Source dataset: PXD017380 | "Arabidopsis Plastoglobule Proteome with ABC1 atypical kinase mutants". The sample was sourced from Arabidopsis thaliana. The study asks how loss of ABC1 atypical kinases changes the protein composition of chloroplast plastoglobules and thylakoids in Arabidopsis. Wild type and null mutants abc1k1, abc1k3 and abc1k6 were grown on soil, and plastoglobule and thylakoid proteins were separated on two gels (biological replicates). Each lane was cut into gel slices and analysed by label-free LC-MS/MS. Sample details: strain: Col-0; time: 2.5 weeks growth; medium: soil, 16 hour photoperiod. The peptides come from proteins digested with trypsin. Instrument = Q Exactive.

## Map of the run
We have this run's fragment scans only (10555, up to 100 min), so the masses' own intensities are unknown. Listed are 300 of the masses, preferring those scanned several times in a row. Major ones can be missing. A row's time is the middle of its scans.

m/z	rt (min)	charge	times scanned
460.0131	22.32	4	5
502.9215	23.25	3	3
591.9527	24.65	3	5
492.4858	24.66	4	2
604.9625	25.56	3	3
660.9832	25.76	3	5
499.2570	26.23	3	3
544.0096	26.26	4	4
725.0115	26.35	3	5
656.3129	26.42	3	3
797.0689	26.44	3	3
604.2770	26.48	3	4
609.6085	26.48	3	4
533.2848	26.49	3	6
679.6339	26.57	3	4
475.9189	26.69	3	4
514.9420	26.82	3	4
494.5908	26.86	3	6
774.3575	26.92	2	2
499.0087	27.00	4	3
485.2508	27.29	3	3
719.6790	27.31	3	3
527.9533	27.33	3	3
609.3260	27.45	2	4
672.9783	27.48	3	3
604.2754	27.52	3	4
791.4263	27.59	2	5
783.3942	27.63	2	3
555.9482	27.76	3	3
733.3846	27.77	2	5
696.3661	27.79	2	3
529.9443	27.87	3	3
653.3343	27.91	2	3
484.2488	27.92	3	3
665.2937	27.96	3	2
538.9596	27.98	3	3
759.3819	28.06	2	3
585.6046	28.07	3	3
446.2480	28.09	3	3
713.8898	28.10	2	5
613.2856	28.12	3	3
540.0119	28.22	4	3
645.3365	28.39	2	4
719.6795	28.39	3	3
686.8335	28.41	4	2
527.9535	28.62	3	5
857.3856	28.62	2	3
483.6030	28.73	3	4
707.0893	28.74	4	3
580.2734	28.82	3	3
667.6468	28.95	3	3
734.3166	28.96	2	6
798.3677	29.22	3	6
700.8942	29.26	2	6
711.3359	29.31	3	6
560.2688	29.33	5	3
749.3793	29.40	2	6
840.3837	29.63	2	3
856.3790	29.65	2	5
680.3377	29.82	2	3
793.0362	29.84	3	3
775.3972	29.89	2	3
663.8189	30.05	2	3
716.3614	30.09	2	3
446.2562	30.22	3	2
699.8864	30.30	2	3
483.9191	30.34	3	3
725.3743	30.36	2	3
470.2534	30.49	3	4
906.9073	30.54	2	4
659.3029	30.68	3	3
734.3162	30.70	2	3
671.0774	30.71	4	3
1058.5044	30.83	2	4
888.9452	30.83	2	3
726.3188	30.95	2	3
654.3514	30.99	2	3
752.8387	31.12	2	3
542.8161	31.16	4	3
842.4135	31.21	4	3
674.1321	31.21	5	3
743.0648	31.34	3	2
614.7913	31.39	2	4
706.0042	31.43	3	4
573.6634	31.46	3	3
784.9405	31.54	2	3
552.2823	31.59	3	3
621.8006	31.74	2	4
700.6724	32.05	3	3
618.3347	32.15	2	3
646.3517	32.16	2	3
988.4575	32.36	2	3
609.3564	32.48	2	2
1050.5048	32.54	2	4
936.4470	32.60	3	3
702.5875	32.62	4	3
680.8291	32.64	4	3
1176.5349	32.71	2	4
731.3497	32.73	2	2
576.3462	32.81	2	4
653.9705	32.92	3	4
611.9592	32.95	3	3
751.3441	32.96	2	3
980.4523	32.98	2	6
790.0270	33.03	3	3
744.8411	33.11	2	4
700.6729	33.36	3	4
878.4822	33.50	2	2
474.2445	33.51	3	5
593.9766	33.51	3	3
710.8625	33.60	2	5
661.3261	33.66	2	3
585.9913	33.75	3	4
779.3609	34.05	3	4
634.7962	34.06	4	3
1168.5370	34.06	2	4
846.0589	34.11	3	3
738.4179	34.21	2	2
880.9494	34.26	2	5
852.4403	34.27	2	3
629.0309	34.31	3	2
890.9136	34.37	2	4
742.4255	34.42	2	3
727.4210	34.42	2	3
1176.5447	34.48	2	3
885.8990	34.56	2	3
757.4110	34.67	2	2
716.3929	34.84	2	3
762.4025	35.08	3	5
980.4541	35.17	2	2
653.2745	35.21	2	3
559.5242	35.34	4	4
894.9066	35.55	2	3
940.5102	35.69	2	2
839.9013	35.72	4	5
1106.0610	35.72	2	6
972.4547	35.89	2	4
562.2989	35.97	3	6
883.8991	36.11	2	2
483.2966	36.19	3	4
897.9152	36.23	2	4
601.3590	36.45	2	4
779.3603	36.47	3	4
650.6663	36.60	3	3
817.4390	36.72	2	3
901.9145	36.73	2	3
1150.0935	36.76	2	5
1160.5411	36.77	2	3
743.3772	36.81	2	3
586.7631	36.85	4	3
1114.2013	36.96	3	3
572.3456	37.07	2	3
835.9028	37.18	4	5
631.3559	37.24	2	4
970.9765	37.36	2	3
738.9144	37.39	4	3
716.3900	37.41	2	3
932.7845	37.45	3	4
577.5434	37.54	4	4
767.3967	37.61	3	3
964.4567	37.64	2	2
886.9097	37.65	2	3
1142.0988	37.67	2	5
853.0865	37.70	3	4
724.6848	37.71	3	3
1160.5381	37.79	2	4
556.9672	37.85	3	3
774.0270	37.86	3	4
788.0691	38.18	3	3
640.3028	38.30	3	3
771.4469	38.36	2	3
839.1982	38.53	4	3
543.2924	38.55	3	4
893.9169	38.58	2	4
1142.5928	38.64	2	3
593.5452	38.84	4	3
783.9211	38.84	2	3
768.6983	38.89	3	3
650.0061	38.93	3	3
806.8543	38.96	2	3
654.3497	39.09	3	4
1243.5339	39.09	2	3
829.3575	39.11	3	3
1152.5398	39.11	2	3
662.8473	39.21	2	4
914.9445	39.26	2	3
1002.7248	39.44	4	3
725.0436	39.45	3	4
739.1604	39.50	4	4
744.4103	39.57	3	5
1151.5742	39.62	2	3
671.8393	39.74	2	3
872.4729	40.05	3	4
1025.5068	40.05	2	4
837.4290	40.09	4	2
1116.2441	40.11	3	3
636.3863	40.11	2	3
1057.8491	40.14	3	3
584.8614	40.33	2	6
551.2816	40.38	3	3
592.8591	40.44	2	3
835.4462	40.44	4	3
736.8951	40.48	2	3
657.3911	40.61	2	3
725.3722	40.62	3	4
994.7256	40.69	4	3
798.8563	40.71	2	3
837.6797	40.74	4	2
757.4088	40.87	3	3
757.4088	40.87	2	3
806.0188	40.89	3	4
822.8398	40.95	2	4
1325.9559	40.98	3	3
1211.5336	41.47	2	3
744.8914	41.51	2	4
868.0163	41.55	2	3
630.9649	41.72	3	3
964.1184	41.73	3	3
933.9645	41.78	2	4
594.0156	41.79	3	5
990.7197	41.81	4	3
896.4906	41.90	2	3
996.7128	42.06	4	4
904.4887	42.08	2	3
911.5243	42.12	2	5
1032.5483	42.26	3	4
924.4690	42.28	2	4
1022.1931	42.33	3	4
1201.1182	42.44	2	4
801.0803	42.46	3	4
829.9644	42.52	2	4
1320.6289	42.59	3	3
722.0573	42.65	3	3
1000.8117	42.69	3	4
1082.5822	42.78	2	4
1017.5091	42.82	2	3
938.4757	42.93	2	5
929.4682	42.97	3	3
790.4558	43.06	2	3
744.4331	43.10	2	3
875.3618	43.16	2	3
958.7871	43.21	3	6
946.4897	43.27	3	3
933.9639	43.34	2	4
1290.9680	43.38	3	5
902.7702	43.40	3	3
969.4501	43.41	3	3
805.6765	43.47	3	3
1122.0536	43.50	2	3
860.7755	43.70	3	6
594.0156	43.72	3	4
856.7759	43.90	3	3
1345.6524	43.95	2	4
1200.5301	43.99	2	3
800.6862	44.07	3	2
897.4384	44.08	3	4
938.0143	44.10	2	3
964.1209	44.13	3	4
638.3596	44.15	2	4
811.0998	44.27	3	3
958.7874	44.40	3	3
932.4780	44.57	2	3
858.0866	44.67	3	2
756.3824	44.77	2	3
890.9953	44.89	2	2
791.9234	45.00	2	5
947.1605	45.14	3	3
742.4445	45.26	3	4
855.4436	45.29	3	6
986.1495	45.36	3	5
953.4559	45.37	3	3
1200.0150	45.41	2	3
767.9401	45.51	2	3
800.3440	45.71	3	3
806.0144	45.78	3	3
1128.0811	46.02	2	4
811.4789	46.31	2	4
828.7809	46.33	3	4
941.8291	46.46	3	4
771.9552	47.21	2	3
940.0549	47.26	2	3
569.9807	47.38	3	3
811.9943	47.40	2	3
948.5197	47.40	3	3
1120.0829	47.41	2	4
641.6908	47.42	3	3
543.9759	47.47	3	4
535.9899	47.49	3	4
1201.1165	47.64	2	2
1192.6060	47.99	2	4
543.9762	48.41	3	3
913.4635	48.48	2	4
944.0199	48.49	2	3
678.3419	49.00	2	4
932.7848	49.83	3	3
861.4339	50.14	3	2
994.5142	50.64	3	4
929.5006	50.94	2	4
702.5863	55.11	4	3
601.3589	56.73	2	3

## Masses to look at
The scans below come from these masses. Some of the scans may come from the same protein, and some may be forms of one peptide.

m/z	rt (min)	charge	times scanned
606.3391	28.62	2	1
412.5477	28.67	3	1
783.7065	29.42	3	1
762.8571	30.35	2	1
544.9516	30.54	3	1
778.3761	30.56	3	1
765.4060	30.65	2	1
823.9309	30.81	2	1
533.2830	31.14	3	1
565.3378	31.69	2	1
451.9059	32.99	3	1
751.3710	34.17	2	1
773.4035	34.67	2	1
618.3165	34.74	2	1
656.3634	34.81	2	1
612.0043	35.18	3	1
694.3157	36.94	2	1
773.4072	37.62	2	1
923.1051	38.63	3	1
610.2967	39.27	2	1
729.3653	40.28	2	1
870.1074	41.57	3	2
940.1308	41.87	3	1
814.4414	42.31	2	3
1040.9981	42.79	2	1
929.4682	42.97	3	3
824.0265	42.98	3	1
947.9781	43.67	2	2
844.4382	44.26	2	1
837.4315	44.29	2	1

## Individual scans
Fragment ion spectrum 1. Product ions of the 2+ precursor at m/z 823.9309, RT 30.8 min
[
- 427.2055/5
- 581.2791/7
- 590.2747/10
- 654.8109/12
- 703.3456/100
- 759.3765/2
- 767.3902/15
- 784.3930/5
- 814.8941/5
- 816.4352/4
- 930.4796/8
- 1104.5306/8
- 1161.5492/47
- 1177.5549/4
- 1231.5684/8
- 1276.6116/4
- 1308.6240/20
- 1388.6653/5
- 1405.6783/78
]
Shortlist:
* LKPFGC(+71.04)NLLYHDR, probability 90%
From: Formate dehydrogenase, chloroplastic/mitochondrial (FDH1, Q9S7E4)
Marked peaks:
mz,ion
427.21,y3
590.27,y4
703.35,y5
816.44,y6
930.48,y7
1104.53,y8
1161.55,y9
581.28,y9²⁺
1308.62,y10
654.81,y10²⁺
1405.68,y11
767.39,y12²⁺
1388.67,y11-NH3

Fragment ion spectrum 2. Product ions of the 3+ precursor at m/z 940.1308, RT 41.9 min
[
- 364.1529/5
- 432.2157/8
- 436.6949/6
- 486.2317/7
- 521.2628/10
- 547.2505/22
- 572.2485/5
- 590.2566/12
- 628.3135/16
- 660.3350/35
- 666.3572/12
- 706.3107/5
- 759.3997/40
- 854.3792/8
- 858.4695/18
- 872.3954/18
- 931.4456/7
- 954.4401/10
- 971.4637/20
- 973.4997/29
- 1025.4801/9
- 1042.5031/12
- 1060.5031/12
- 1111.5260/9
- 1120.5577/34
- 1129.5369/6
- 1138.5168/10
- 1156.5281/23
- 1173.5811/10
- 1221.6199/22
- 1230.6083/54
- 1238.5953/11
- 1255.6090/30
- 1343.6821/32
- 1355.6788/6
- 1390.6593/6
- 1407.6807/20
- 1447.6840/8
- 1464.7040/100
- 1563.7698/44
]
Shortlist:
* TVW(+31.99)GNPANVANVVGGETFDVVLDNNGK, probability 85%
* other, probability 15%
From: Chloroplast stem-loop binding protein of 41 kDa a, chloroplastic (CSP41A, Q9LYA9)
Marked peaks:
mz,ion
432.22,y4
547.25,y5
660.34,y6
759.40,y7
858.47,y8
973.50,y9
1120.56,y10
1221.62,y11
1407.68,y13
1464.70,y14
1563.77,y15
590.26,b5
872.40,b8
971.46,b9
1042.50,b10
1156.53,b11
1255.61,b12
1390.66,y13-NH3
1447.68,y14-NH3
572.25,b5-H2O
854.38,b8-H2O
954.44,b9-NH3
1025.48,b10-NH3
1138.52,b11-H2O
1238.60,b12-NH3
364.15,internal TFD

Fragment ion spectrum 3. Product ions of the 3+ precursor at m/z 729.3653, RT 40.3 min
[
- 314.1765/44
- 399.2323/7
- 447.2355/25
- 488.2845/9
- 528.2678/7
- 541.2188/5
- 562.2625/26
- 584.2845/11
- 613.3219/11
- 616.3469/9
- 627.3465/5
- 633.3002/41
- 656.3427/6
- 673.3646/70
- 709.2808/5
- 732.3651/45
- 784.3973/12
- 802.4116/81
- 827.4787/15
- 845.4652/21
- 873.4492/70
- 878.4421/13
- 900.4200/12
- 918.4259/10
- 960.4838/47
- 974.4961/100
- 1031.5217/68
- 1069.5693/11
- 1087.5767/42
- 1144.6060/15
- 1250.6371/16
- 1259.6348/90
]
Shortlist:
* SATISVDDFYLTAEGQAELR, probability 90%
From: D-glycerate 3-kinase, chloroplastic (GLYK, Q944I4)
Marked peaks:
mz,ion
488.28,y4
616.35,y5
673.36,y6
802.41,y7
873.45,y8
974.50,y9
1087.58,y10
1250.64,y11
399.23,y3-H2O
656.34,y6-NH3
784.40,y7-H2O
1069.57,y10-H2O
918.43,b9-H2O

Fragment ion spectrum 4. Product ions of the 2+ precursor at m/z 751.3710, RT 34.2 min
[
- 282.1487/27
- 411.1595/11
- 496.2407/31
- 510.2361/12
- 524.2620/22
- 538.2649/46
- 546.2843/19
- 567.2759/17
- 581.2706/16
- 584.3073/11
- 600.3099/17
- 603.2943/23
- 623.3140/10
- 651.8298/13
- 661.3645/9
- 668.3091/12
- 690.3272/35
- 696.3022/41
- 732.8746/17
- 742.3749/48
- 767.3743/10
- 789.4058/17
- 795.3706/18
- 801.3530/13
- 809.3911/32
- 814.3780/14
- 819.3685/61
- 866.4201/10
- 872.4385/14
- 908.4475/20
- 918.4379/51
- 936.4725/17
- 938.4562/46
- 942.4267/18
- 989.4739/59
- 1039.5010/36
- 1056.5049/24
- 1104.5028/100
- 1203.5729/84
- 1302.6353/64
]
Shortlist:
* QAVVDAVESGHIGGY, probability 99%
From: Formate dehydrogenase, chloroplastic/mitochondrial (FDH1, Q9S7E4)
Marked peaks:
mz,ion
603.29,y6
690.33,y7
819.37,y8
918.44,y9
989.47,y10
1104.50,y11
1203.57,y12
1302.64,y13
651.83,y13²⁺
584.31,b6
801.35,y8-H2O
282.15,b3-NH3
496.24,b5-NH3
567.28,b6-NH3
938.46,b10-H2O
538.26,b11-H2O²⁺
623.31,b13-H2O²⁺

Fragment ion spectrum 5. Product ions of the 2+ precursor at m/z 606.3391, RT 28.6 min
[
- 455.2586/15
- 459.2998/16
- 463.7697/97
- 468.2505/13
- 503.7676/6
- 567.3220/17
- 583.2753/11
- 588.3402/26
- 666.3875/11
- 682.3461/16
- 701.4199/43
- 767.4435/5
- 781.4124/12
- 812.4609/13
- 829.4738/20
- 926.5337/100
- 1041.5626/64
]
Shortlist:
* AVDPQLEVVNK, probability 99%
From: D-glycerate 3-kinase, chloroplastic (GLYK, Q944I4)
Marked peaks:
mz,ion
459.30,y4
588.34,y5
701.42,y6
829.47,y7
926.53,y8
463.77,y8²⁺
1041.56,y9
812.46,y7-NH3
455.26,y8-NH3²⁺
468.25,internal PQLE
666.39,internal PQLEVV

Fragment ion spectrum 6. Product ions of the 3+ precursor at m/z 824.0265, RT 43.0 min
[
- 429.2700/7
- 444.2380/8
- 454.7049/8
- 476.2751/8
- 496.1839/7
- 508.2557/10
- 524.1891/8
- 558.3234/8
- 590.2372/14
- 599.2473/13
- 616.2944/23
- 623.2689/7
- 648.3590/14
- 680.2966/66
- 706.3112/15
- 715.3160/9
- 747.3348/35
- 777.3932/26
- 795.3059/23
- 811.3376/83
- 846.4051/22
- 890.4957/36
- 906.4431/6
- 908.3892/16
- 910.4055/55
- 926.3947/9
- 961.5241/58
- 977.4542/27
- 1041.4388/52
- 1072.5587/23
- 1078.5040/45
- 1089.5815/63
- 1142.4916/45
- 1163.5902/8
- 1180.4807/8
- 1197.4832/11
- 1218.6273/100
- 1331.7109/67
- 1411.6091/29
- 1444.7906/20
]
Shortlist: unidentified
Part of the spectrum fits: TTLLEQALETAVTEK (2+, m/z 823.95): b4 429.27, y4 476.28, y6 648.36, y7 777.39, y9 961.52, y10 1089.58, y11 1218.63, y12 1331.71, y13 1444.79

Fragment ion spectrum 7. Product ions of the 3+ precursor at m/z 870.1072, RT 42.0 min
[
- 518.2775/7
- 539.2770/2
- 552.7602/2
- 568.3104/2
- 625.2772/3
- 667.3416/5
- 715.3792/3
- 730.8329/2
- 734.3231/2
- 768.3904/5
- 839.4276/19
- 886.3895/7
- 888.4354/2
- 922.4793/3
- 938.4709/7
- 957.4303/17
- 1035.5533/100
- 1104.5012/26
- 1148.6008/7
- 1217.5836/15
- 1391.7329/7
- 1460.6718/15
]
Shortlist:
* EHNMLGGFAFIGEGIPVATGAAFSSK, probability 90%
From: Pyruvate dehydrogenase E1 component subunit alpha (AT9943_LOCUS7, A0A7G2DRX4)
Marked peaks:
mz,ion
539.28,y5
667.34,y7
768.39,y8
839.43,y9
1035.55,y11
518.28,y11²⁺
1391.73,y15
625.28,b5
886.39,b8
957.43,b9
1104.50,b10
552.76,b10²⁺
1217.58,b11
1460.67,b14
730.83,b14²⁺

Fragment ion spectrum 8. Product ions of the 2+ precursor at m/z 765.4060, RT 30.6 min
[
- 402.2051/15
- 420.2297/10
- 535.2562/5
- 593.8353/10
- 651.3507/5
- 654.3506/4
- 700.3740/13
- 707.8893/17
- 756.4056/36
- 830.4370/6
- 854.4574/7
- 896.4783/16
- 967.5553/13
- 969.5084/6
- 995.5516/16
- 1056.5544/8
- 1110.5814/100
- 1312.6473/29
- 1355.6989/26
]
Shortlist:
* DLDTVRPVVDW(+15.99)AK, probability 90%
From: Chloroplast stem-loop binding protein of 41 kDa a, chloroplastic (CSP41A, Q9LYA9)
Marked peaks:
mz,ion
420.23,y3
535.26,y4
830.44,y7
593.84,y10²⁺
651.35,y11²⁺
707.89,y12²⁺
700.37,b6
896.48,b8
995.55,b9
1110.58,b10
1312.65,b11
969.51,y8-NH3
967.56,a9
756.41,precursor-H2O²⁺

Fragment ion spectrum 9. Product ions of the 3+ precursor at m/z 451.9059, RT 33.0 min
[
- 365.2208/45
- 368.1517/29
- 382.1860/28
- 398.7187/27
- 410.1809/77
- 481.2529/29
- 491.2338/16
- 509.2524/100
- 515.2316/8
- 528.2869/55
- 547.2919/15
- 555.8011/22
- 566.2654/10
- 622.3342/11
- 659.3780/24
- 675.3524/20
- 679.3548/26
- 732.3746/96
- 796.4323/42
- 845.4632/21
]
Shortlist:
* SGGHAVIGFYFAK, probability 99%
From: Chloroplast stem-loop binding protein of 41 kDa a, chloroplastic (CSP41A, Q9LYA9)
Marked peaks:
mz,ion
365.22,y3
528.29,y4
675.35,y5
732.37,y6
845.46,y7
410.18,b5
509.25,b6
622.33,b7
679.35,b8
491.23,b6-H2O
382.19,a5
481.25,a6
515.23,internal GFYF

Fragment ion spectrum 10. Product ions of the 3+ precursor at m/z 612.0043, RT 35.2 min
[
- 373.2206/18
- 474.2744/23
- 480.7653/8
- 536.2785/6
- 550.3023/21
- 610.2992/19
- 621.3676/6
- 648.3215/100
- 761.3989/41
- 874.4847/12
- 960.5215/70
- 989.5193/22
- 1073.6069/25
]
Shortlist:
* LAIHDVPVDIIC(+71.04)TPTR, probability 40%
* other, probability 60%
From: 5-formyltetrahydrofolate cyclo-ligase-like protein COG0212 (COG0212, Q9SRE0), if the peptide is right
Marked peaks:
mz,ion
373.22,y3
474.27,y4
648.32,y5
761.40,y6
874.48,y7
989.52,y8
550.30,b5
960.52,b9
480.77,b9²⁺
1073.61,b10
536.28,y9-NH3²⁺

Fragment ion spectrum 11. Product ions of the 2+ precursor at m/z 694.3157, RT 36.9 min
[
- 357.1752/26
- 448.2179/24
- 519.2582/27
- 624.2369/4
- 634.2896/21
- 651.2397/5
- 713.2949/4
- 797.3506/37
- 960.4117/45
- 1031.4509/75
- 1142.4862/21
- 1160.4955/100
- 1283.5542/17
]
Shortlist:
* NLEAYYDAWDK, probability 99%
From: D-glycerate 3-kinase, chloroplastic (GLYK, Q944I4)
Marked peaks:
mz,ion
448.22,y3
519.26,y4
634.29,y5
797.35,y6
960.41,y7
1031.45,y8
1160.50,y9
357.18,b3
1142.49,y9-H2O

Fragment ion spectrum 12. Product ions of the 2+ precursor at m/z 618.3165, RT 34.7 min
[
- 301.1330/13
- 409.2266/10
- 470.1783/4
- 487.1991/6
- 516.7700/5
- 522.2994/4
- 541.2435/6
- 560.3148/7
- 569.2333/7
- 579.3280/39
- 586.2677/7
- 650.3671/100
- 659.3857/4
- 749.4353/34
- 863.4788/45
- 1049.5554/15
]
Shortlist:
* GEWNVAGIAYR, probability 99%
From: Formate dehydrogenase, chloroplastic/mitochondrial (FDH1, Q9S7E4)
Marked peaks:
mz,ion
409.23,y3
522.30,y4
579.33,y5
650.37,y6
749.44,y7
863.48,y8
1049.56,y9
487.20,b4
586.27,b5
516.77,y9-NH3²⁺
470.18,b4-NH3
569.23,b5-NH3
301.13,internal WN

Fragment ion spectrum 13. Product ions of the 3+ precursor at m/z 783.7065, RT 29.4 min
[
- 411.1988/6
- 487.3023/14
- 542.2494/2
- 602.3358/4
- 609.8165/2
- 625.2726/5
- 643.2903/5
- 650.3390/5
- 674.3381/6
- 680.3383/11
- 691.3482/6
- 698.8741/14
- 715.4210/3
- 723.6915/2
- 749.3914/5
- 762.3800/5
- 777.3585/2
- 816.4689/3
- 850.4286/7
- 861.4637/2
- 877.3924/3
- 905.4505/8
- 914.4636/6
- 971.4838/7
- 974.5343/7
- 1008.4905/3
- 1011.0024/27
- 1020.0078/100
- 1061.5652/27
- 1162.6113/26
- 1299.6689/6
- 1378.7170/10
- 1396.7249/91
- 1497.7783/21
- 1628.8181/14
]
Shortlist:
* YM(+15.99)PNQAMTPHTSGTTIDAQLR, probability 99%
From: Formate dehydrogenase, chloroplastic/mitochondrial (FDH1, Q9S7E4)
Marked peaks:
mz,ion
487.30,y4
602.34,y5
715.42,y6
816.47,y7
974.53,y9
1061.57,y10
1162.61,y11
1299.67,y12
650.34,y12²⁺
1396.72,y13
698.87,y13²⁺
1497.78,y14
749.39,y14²⁺
1628.82,y15
850.43,y16²⁺
914.46,y17²⁺
971.48,y18²⁺
1020.01,y19²⁺
680.34,y19³⁺
1378.72,y13-H2O
905.45,y17-H2O²⁺
1011.00,y19-H2O²⁺
762.38,precursor-CH4SO³⁺
411.20,internal PNQA
643.29,internal PNQAMT

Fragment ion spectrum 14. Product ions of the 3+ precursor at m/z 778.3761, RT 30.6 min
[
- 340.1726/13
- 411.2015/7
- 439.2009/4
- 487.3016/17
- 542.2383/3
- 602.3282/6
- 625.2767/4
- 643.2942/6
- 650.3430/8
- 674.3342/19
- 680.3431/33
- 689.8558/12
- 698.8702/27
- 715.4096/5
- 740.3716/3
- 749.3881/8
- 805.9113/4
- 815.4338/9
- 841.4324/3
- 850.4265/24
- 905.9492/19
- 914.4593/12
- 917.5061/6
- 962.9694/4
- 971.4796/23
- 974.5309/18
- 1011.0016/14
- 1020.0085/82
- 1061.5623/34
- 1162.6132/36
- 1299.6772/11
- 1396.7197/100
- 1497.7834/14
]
Relative to scan 13, the neutral mass is about 15.99 Da lighter. Shared peaks include scan 13's y13²⁺, y14, y14²⁺, y16²⁺, y17²⁺, y18²⁺, y19²⁺ and y19³⁺.
Shortlist:
* YMPNQAMTPHTSGTTIDAQLR, probability 99%
From: Formate dehydrogenase, chloroplastic/mitochondrial (FDH1, Q9S7E4)
Marked peaks:
mz,ion
487.30,y4
602.33,y5
715.41,y6
917.51,y8
974.53,y9
1061.56,y10
1162.61,y11
1299.68,y12
650.34,y12²⁺
1396.72,y13
698.87,y13²⁺
1497.78,y14
749.39,y14²⁺
850.43,y16²⁺
914.46,y17²⁺
971.48,y18²⁺
1020.01,y19²⁺
680.34,y19³⁺
689.86,y13-H2O²⁺
805.91,y15-H2O²⁺
841.43,y16-H2O²⁺
905.95,y17-NH3²⁺
962.97,y18-NH3²⁺
1011.00,y19-H2O²⁺
411.20,internal PNQA
542.24,internal PNQAM
643.29,internal PNQAMT

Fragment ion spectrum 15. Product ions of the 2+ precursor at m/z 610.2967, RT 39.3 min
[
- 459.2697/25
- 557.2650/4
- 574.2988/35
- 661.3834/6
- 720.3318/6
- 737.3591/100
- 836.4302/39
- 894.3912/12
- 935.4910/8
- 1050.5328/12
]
Shortlist:
* HM(+15.99)VVVGTC(+57.02)TLS, probability 90%
From: Gibberellin-regulated-like protein (At5g06645, A0A1P8BCW1)
Marked peaks:
mz,ion
737.36,y7
836.43,y8
935.49,y9
1050.53,b10-CH4SO

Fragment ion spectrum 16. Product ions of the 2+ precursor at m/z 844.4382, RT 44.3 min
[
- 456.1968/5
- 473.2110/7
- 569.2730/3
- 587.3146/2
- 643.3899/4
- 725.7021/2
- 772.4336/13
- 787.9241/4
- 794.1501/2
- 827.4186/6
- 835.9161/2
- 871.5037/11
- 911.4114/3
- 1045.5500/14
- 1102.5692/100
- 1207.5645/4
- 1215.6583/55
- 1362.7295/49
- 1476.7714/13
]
Shortlist:
* NPNFLGC(+71.04)VENALGIR, probability 90%
From: Formate dehydrogenase, chloroplastic/mitochondrial (FDH1, Q9S7E4)
Marked peaks:
mz,ion
643.39,y6
772.43,y7
871.50,y8
1045.55,y9
1102.57,y10
1215.66,y11
1362.73,y12
1476.77,y13
473.21,b4
569.27,b5-NH3
835.92,precursor-NH3²⁺

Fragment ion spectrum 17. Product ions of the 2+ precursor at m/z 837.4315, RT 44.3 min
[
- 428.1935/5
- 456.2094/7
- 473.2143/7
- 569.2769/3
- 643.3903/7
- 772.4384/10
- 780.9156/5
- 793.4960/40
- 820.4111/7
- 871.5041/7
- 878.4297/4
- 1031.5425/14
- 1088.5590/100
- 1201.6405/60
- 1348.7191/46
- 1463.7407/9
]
Compared with scan 16, the neutral mass is about 14.01 Da lighter. The peaks in common include that scan's b4, y6, y7 and y8. Shifted by that mass: that scan's y9 to 1031.54, y10 to 1088.56, y11 to 1201.64, y12 to 1348.72.
Shortlist:
* NPNFLGC(+57.02)VENALGIR, probability 99%
From: Formate dehydrogenase, chloroplastic/mitochondrial (FDH1, Q9S7E4)
Marked peaks:
mz,ion
643.39,y6
772.44,y7
871.50,y8
1031.54,y9
1088.56,y10
1201.64,y11
1348.72,y12
473.21,b4
569.28,b5-NH3

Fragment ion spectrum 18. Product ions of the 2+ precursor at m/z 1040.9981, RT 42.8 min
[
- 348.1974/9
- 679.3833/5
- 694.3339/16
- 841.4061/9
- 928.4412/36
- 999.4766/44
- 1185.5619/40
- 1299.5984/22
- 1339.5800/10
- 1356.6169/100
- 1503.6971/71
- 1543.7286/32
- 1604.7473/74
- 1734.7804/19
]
Shortlist:
* YLAETFGNWASFRPQYM, probability 90%
From: Chloroplast stem-loop binding protein of 41 kDa a, chloroplastic (CSP41A, Q9LYA9)
Marked peaks:
mz,ion
694.33,y5
841.41,y6
928.44,y7
999.48,y8
1185.56,y9
1299.60,y10
1356.62,y11
1503.70,y12
1604.75,y13
348.20,b3
1543.73,b13
1339.58,y11-NH3

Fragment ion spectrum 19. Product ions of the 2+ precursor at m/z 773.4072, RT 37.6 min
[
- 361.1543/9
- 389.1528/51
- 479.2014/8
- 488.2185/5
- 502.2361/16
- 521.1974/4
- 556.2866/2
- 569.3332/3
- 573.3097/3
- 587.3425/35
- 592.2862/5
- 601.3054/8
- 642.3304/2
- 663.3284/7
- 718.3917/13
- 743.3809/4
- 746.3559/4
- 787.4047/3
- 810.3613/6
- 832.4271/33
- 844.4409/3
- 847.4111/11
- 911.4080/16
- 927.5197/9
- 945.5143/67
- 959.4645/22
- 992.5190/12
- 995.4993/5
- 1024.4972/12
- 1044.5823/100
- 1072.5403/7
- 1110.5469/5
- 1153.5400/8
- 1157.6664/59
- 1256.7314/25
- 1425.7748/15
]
Shortlist: unassigned

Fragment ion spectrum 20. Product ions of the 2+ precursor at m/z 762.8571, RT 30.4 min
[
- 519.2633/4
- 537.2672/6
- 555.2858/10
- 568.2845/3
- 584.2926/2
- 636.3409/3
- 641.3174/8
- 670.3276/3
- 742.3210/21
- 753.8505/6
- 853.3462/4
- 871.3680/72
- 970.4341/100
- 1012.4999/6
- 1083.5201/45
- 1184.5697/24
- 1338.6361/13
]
Shortlist:
* GEGPTLVEC(+57.02)E(+14.02)TYR, probability 70%
* GEGPTLVEC(+57.02)ETYR(+14.02), probability 10%
* other, probability 20%
From: Pyruvate dehydrogenase E1 component subunit alpha (AT9943_LOCUS7, A0A7G2DRX4)
Marked peaks, assuming the first:
mz,ion
742.32,y5
871.37,y6
970.43,y7
1083.52,y8
1184.57,y9
641.32,y10²⁺
1338.64,y11
555.29,b6
853.35,y6-H2O
537.27,b6-H2O
636.34,b7-H2O
753.85,precursor-H2O²⁺

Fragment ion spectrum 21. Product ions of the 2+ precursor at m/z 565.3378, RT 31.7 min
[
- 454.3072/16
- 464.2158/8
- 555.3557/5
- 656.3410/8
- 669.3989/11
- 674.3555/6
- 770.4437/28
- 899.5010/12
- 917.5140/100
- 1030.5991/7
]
Shortlist:
* VIFTNTPIPK, probability 99%
From: 5-formyltetrahydrofolate cyclo-ligase-like protein COG0212 (COG0212, Q9SRE0)
Marked peaks:
mz,ion
454.31,y4
555.36,y5
669.40,y6
770.44,y7
917.51,y8
1030.60,y9
899.50,y8-H2O
464.22,internal FTNT

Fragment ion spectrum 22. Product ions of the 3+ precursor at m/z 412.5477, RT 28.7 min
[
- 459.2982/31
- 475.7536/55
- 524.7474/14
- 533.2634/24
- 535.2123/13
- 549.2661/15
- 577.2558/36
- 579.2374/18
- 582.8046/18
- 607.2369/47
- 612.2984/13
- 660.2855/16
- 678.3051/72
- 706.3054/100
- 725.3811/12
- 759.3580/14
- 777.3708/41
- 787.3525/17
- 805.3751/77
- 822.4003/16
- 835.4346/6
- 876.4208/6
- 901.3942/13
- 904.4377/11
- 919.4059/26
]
Against scan 5, this peptide measures about 23.96 Da heavier. Shared peaks include that scan's y4. Shifted by that mass, divided by the ion's charge: scan 5's y5 to 612.30, y6 to 725.38, y8²⁺ to 475.75.
Shortlist:
* AVDPQLEVVNK with an aluminium ion in place of three protons (+23.958 Da); the site is not settled, probability 90%
From: D-glycerate 3-kinase, chloroplastic (GLYK, Q944I4)
Marked peaks:
mz,ion
459.30,y4
612.30,y5
725.38,y6
475.75,y8²⁺
533.26,y9²⁺
582.80,y10²⁺
876.42,b8
835.43,y7-H2O
524.75,y9-NH3²⁺

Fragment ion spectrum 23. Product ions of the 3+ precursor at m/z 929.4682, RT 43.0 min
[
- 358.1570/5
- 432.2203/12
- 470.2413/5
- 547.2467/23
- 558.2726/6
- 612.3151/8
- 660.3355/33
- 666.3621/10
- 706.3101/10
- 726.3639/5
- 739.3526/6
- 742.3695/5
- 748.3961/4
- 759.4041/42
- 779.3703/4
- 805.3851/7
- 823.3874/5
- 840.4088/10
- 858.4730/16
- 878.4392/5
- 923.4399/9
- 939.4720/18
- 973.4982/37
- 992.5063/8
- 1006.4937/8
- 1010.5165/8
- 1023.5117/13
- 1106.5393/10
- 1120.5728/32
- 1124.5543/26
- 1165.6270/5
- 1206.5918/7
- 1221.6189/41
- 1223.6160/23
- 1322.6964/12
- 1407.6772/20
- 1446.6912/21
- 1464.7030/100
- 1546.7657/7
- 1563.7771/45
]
Compared with scan 2, the neutral mass is about 31.99 Da lighter. Recurring here: scan 2's y7, y8, y9, y10, y11, y13, y14 and y15. Moved by the same mass: scan 2's b5 to 558.27, b8 to 840.41, b9 to 939.47, b10 to 1010.52, b11 to 1124.55.
Shortlist:
* TVWGNPANVANVVGGETFDVVLDNNGK, probability 99%
From: Chloroplast stem-loop binding protein of 41 kDa a, chloroplastic (CSP41A, Q9LYA9)
Marked peaks:
mz,ion
432.22,y4
547.25,y5
660.34,y6
759.40,y7
858.47,y8
973.50,y9
1120.57,y10
1221.62,y11
1407.68,y13
1464.70,y14
1563.78,y15
558.27,b5
726.36,b7
840.41,b8
939.47,b9
1010.52,b10
1124.55,b11
1223.62,b12
1322.70,b13
742.37,y7-NH3
1446.69,y14-H2O
1546.77,y15-NH3
823.39,b8-NH3
992.51,b10-H2O
1106.54,b11-H2O
1206.59,b12-NH3

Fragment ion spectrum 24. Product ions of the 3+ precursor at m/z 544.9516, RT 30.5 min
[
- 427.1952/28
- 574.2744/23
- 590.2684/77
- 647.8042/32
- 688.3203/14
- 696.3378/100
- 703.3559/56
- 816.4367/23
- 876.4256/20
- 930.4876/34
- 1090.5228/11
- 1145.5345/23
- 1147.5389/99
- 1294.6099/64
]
Relative to scan 1, the neutral mass is about 14.01 Da lighter. The peaks in common include that scan's y4 and y6. Moved by the same mass, divided by the ion's charge: scan 1's y8 to 1090.52, y9 to 1147.54, y9²⁺ to 574.27, y10 to 1294.61, y10²⁺ to 647.80.
Shortlist:
* LKPFGC(+57.02)NLLYHDR, probability 99%
From: Formate dehydrogenase, chloroplastic/mitochondrial (FDH1, Q9S7E4)
Marked peaks:
mz,ion
590.27,y4
816.44,y6
1090.52,y8
1147.54,y9
574.27,y9²⁺
1294.61,y10
647.80,y10²⁺
696.34,y11²⁺
703.36,b6
930.49,b8

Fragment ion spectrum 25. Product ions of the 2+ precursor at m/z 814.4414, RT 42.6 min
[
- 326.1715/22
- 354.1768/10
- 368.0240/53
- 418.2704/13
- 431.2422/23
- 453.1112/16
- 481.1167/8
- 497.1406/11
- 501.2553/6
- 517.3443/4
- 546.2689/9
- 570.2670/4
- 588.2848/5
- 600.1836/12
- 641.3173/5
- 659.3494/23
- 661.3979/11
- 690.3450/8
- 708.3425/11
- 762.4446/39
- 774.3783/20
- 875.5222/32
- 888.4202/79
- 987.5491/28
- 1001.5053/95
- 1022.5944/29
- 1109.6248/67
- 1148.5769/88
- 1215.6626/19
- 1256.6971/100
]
Shortlist:
* GAGSVFSFITGSVALSK, probability 99%
From: Cystathionine beta-lyase, chloroplastic (At3g57050, P53780)
Marked peaks:
mz,ion
418.27,y4
517.34,y5
661.40,y7
762.44,y8
875.52,y9
1022.59,y10
1109.62,y11
1256.70,y12
354.18,b5-H2O
501.26,b6-H2O
588.28,b7-H2O
Looks chimeric with: DSPLDIIAINDTGGVK (2+, m/z 814.44): b6 641.32, y7 690.35, y10 987.55, y12 1215.66

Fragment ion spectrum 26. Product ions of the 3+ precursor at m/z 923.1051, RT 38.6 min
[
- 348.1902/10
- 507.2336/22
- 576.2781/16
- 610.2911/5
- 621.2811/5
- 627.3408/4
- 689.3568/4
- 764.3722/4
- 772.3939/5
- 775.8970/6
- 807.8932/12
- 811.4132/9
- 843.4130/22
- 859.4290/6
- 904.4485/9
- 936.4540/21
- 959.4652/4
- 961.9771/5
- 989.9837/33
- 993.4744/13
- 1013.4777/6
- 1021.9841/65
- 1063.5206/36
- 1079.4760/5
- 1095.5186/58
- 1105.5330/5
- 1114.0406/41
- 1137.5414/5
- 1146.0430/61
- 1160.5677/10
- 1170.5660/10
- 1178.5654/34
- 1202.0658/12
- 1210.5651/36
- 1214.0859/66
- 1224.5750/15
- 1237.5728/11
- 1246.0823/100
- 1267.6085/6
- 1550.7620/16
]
Shortlist:
* YLAETFGNWASFRPQYM(+15.99)IGSGNNK, probability 99%
From: Chloroplast stem-loop binding protein of 41 kDa a, chloroplastic (CSP41A, Q9LYA9)
Marked peaks:
mz,ion
576.28,y6
689.36,y7
1224.58,y11
764.37,y13²⁺
807.89,y14²⁺
843.41,y15²⁺
936.45,y16²⁺
993.47,y17²⁺
1021.98,y18²⁺
1095.52,y19²⁺
1146.04,y20²⁺
1210.57,y21²⁺
1246.08,y22²⁺
348.19,b3
772.39,y8-CH4SO
1063.52,y10-CH4SO
775.90,y14-CH4SO²⁺
811.41,y15-CH4SO²⁺
904.45,y16-CH4SO²⁺
989.98,y18-CH4SO²⁺
1013.48,y18-NH3²⁺
1114.04,y20-CH4SO²⁺
1178.57,y21-CH4SO²⁺
1214.09,y22-CH4SO²⁺
1237.57,y22-NH3²⁺

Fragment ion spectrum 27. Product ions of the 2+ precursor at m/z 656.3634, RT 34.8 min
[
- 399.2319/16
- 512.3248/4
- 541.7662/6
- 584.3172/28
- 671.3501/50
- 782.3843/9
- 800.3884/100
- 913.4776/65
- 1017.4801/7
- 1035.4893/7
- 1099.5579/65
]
Shortlist:
* LVWLESPTNPR, probability 90%
From: Cystathionine beta-lyase, chloroplastic (At3g57050, P53780)
Marked peaks:
mz,ion
584.32,y5
671.35,y6
800.39,y7
913.48,y8
1099.56,y9
512.32,b4
782.38,y7-H2O
541.77,y9-NH3²⁺

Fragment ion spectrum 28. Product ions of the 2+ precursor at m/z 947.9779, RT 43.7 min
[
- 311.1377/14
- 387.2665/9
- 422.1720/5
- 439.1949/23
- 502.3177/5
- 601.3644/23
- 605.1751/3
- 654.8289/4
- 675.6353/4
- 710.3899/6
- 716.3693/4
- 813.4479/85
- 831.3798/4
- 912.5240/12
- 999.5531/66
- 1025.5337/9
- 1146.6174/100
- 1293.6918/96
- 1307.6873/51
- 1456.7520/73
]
Shortlist:
* FYQYFFSVPDVDVIR, probability 99%
From: Tyrosine--tRNA ligase, chloroplastic/mitochondrial (EMB2768, Q9M876)
Marked peaks:
mz,ion
387.27,y3
601.36,y5
813.45,y7
912.52,y8
999.55,y9
1146.62,y10
1293.69,y11
1456.75,y12
311.14,b2
439.19,b3
422.17,b3-NH3

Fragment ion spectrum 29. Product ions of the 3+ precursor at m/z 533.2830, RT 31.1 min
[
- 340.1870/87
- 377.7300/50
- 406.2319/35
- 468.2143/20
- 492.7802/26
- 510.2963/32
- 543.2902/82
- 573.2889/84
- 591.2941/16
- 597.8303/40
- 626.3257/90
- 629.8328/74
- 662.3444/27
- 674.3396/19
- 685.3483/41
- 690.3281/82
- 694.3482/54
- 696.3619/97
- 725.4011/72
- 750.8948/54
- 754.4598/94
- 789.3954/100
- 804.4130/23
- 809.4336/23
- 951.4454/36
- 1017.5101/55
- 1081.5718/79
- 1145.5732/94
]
Shortlist:
* PLELGADIVM(+15.99)HSATK, probability 98%
From: Cystathionine beta-lyase, chloroplastic (At3g57050, P53780)
Marked peaks:
mz,ion
406.23,y4
543.29,y5
690.33,y6
789.40,y7
1017.51,y9
1145.57,y11
573.29,y11²⁺
629.83,y12²⁺
694.35,y13²⁺
750.89,y14²⁺
340.19,b3
510.30,b5
696.36,b7
626.33,y6-CH4SO
725.40,y7-CH4SO
1081.57,y11-CH4SO
597.83,y12-CH4SO²⁺
685.35,y13-H2O²⁺

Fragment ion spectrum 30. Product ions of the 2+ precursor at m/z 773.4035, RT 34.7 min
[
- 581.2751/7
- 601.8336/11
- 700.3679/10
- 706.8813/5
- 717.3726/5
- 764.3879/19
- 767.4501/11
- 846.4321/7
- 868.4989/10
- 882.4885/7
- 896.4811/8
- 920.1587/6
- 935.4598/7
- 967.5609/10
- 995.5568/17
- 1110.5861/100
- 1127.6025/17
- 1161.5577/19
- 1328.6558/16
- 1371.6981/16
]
Compared with scan 8, the neutral mass is about 16.00 Da heavier. Shared peaks include scan 8's b6, b8, b9 and b10. Shifted by that mass, divided by the ion's charge: scan 8's b11 to 1328.66, y10²⁺ to 601.83.
Shortlist:
* DLDTVRPVVDW(+31.99)AK, probability 90%
From: Chloroplast stem-loop binding protein of 41 kDa a, chloroplastic (CSP41A, Q9LYA9)
Marked peaks:
mz,ion
601.83,y10²⁺
700.37,b6
896.48,b8
995.56,b9
1110.59,b10
1328.66,b11
706.88,y12-H2O²⁺
868.50,a8
967.56,a9

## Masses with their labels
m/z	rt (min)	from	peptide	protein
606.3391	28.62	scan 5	AVDPQLEVVNK	GLYK
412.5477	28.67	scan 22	AVDPQLEVVNK + an aluminium ion in place of three protons (+23.958 Da) (site open)	GLYK
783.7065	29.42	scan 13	YM(+15.99)PNQAMTPHTSGTTIDAQLR	FDH1
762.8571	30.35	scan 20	GEGPTLVEC(+57.02)E(+14.02)TYR (site uncertain)	Pyruvate dehydrogenase E1 component subunit alpha (A0A7G2DRX4)
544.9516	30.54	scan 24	LKPFGC(+57.02)NLLYHDR	FDH1
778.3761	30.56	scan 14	YMPNQAMTPHTSGTTIDAQLR	FDH1
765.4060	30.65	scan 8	DLDTVRPVVDW(+15.99)AK	CSP41A
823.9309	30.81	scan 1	LKPFGC(+71.04)NLLYHDR	FDH1
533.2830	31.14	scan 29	PLELGADIVM(+15.99)HSATK	At3g57050
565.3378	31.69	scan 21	VIFTNTPIPK	COG0212
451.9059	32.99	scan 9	SGGHAVIGFYFAK	CSP41A
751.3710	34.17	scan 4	QAVVDAVESGHIGGY	FDH1
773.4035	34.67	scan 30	DLDTVRPVVDW(+31.99)AK	CSP41A
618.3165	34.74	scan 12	GEWNVAGIAYR	FDH1
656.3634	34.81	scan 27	LVWLESPTNPR	At3g57050
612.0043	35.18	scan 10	LAIHDVPVDIIC(+71.04)TPTR (only a guess)	COG0212, if the peptide is right
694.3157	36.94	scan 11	NLEAYYDAWDK	GLYK
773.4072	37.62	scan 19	unlabelled	-
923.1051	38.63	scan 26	YLAETFGNWASFRPQYM(+15.99)IGSGNNK	CSP41A
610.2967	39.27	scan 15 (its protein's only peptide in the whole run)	HM(+15.99)VVVGTC(+57.02)TLS	Gibberellin-regulated-like protein (A0A1P8BCW1) (rests on one peptide)
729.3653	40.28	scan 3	SATISVDDFYLTAEGQAELR	GLYK
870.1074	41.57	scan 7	EHNMLGGFAFIGEGIPVATGAAFSSK	Pyruvate dehydrogenase E1 component subunit alpha (A0A7G2DRX4)
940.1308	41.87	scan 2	TVW(+31.99)GNPANVANVVGGETFDVVLDNNGK	CSP41A
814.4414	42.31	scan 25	GAGSVFSFITGSVALSK	At3g57050
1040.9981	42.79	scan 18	YLAETFGNWASFRPQYM	CSP41A
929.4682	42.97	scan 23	TVWGNPANVANVVGGETFDVVLDNNGK	CSP41A
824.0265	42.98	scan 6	unlabelled	-
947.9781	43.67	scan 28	FYQYFFSVPDVDVIR	EMB2768
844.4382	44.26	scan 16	NPNFLGC(+71.04)VENALGIR	FDH1
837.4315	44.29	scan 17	NPNFLGC(+57.02)VENALGIR	FDH1

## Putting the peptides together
- Scans 1, 4, 12, 13, 14, 16, 17 and 24: 5 peptides of Formate dehydrogenase, chloroplastic/mitochondrial (FDH1, Q9S7E4). These scans cover residues 52-66, 181-191, 216-228, 297-311 and 329-349 of its 384 residues.
- Scans 2, 8, 9, 18, 23, 26 and 30: 5 peptides of Chloroplast stem-loop binding protein of 41 kDa a, chloroplastic (CSP41A, Q9LYA9). These scans cover residues 89-101, 141-180 and 222-245 of its 406 residues.
- Scans 3, 5, 11 and 22: 3 peptides of D-glycerate 3-kinase, chloroplastic (GLYK, Q944I4). These scans cover residues 239-258 and 349-370 of its 456 residues.
- Scans 7 and 20: 2 peptides of Pyruvate dehydrogenase E1 component subunit alpha (AT9943_LOCUS7, A0A7G2DRX4). These scans cover residues 292-317 and 419-431 of its 835 residues.
- Scans 25, 27 and 29: 3 peptides of Cystathionine beta-lyase, chloroplastic (At3g57050, P53780). These scans cover residues 220-230, 264-278 and 375-391 of its 464 residues.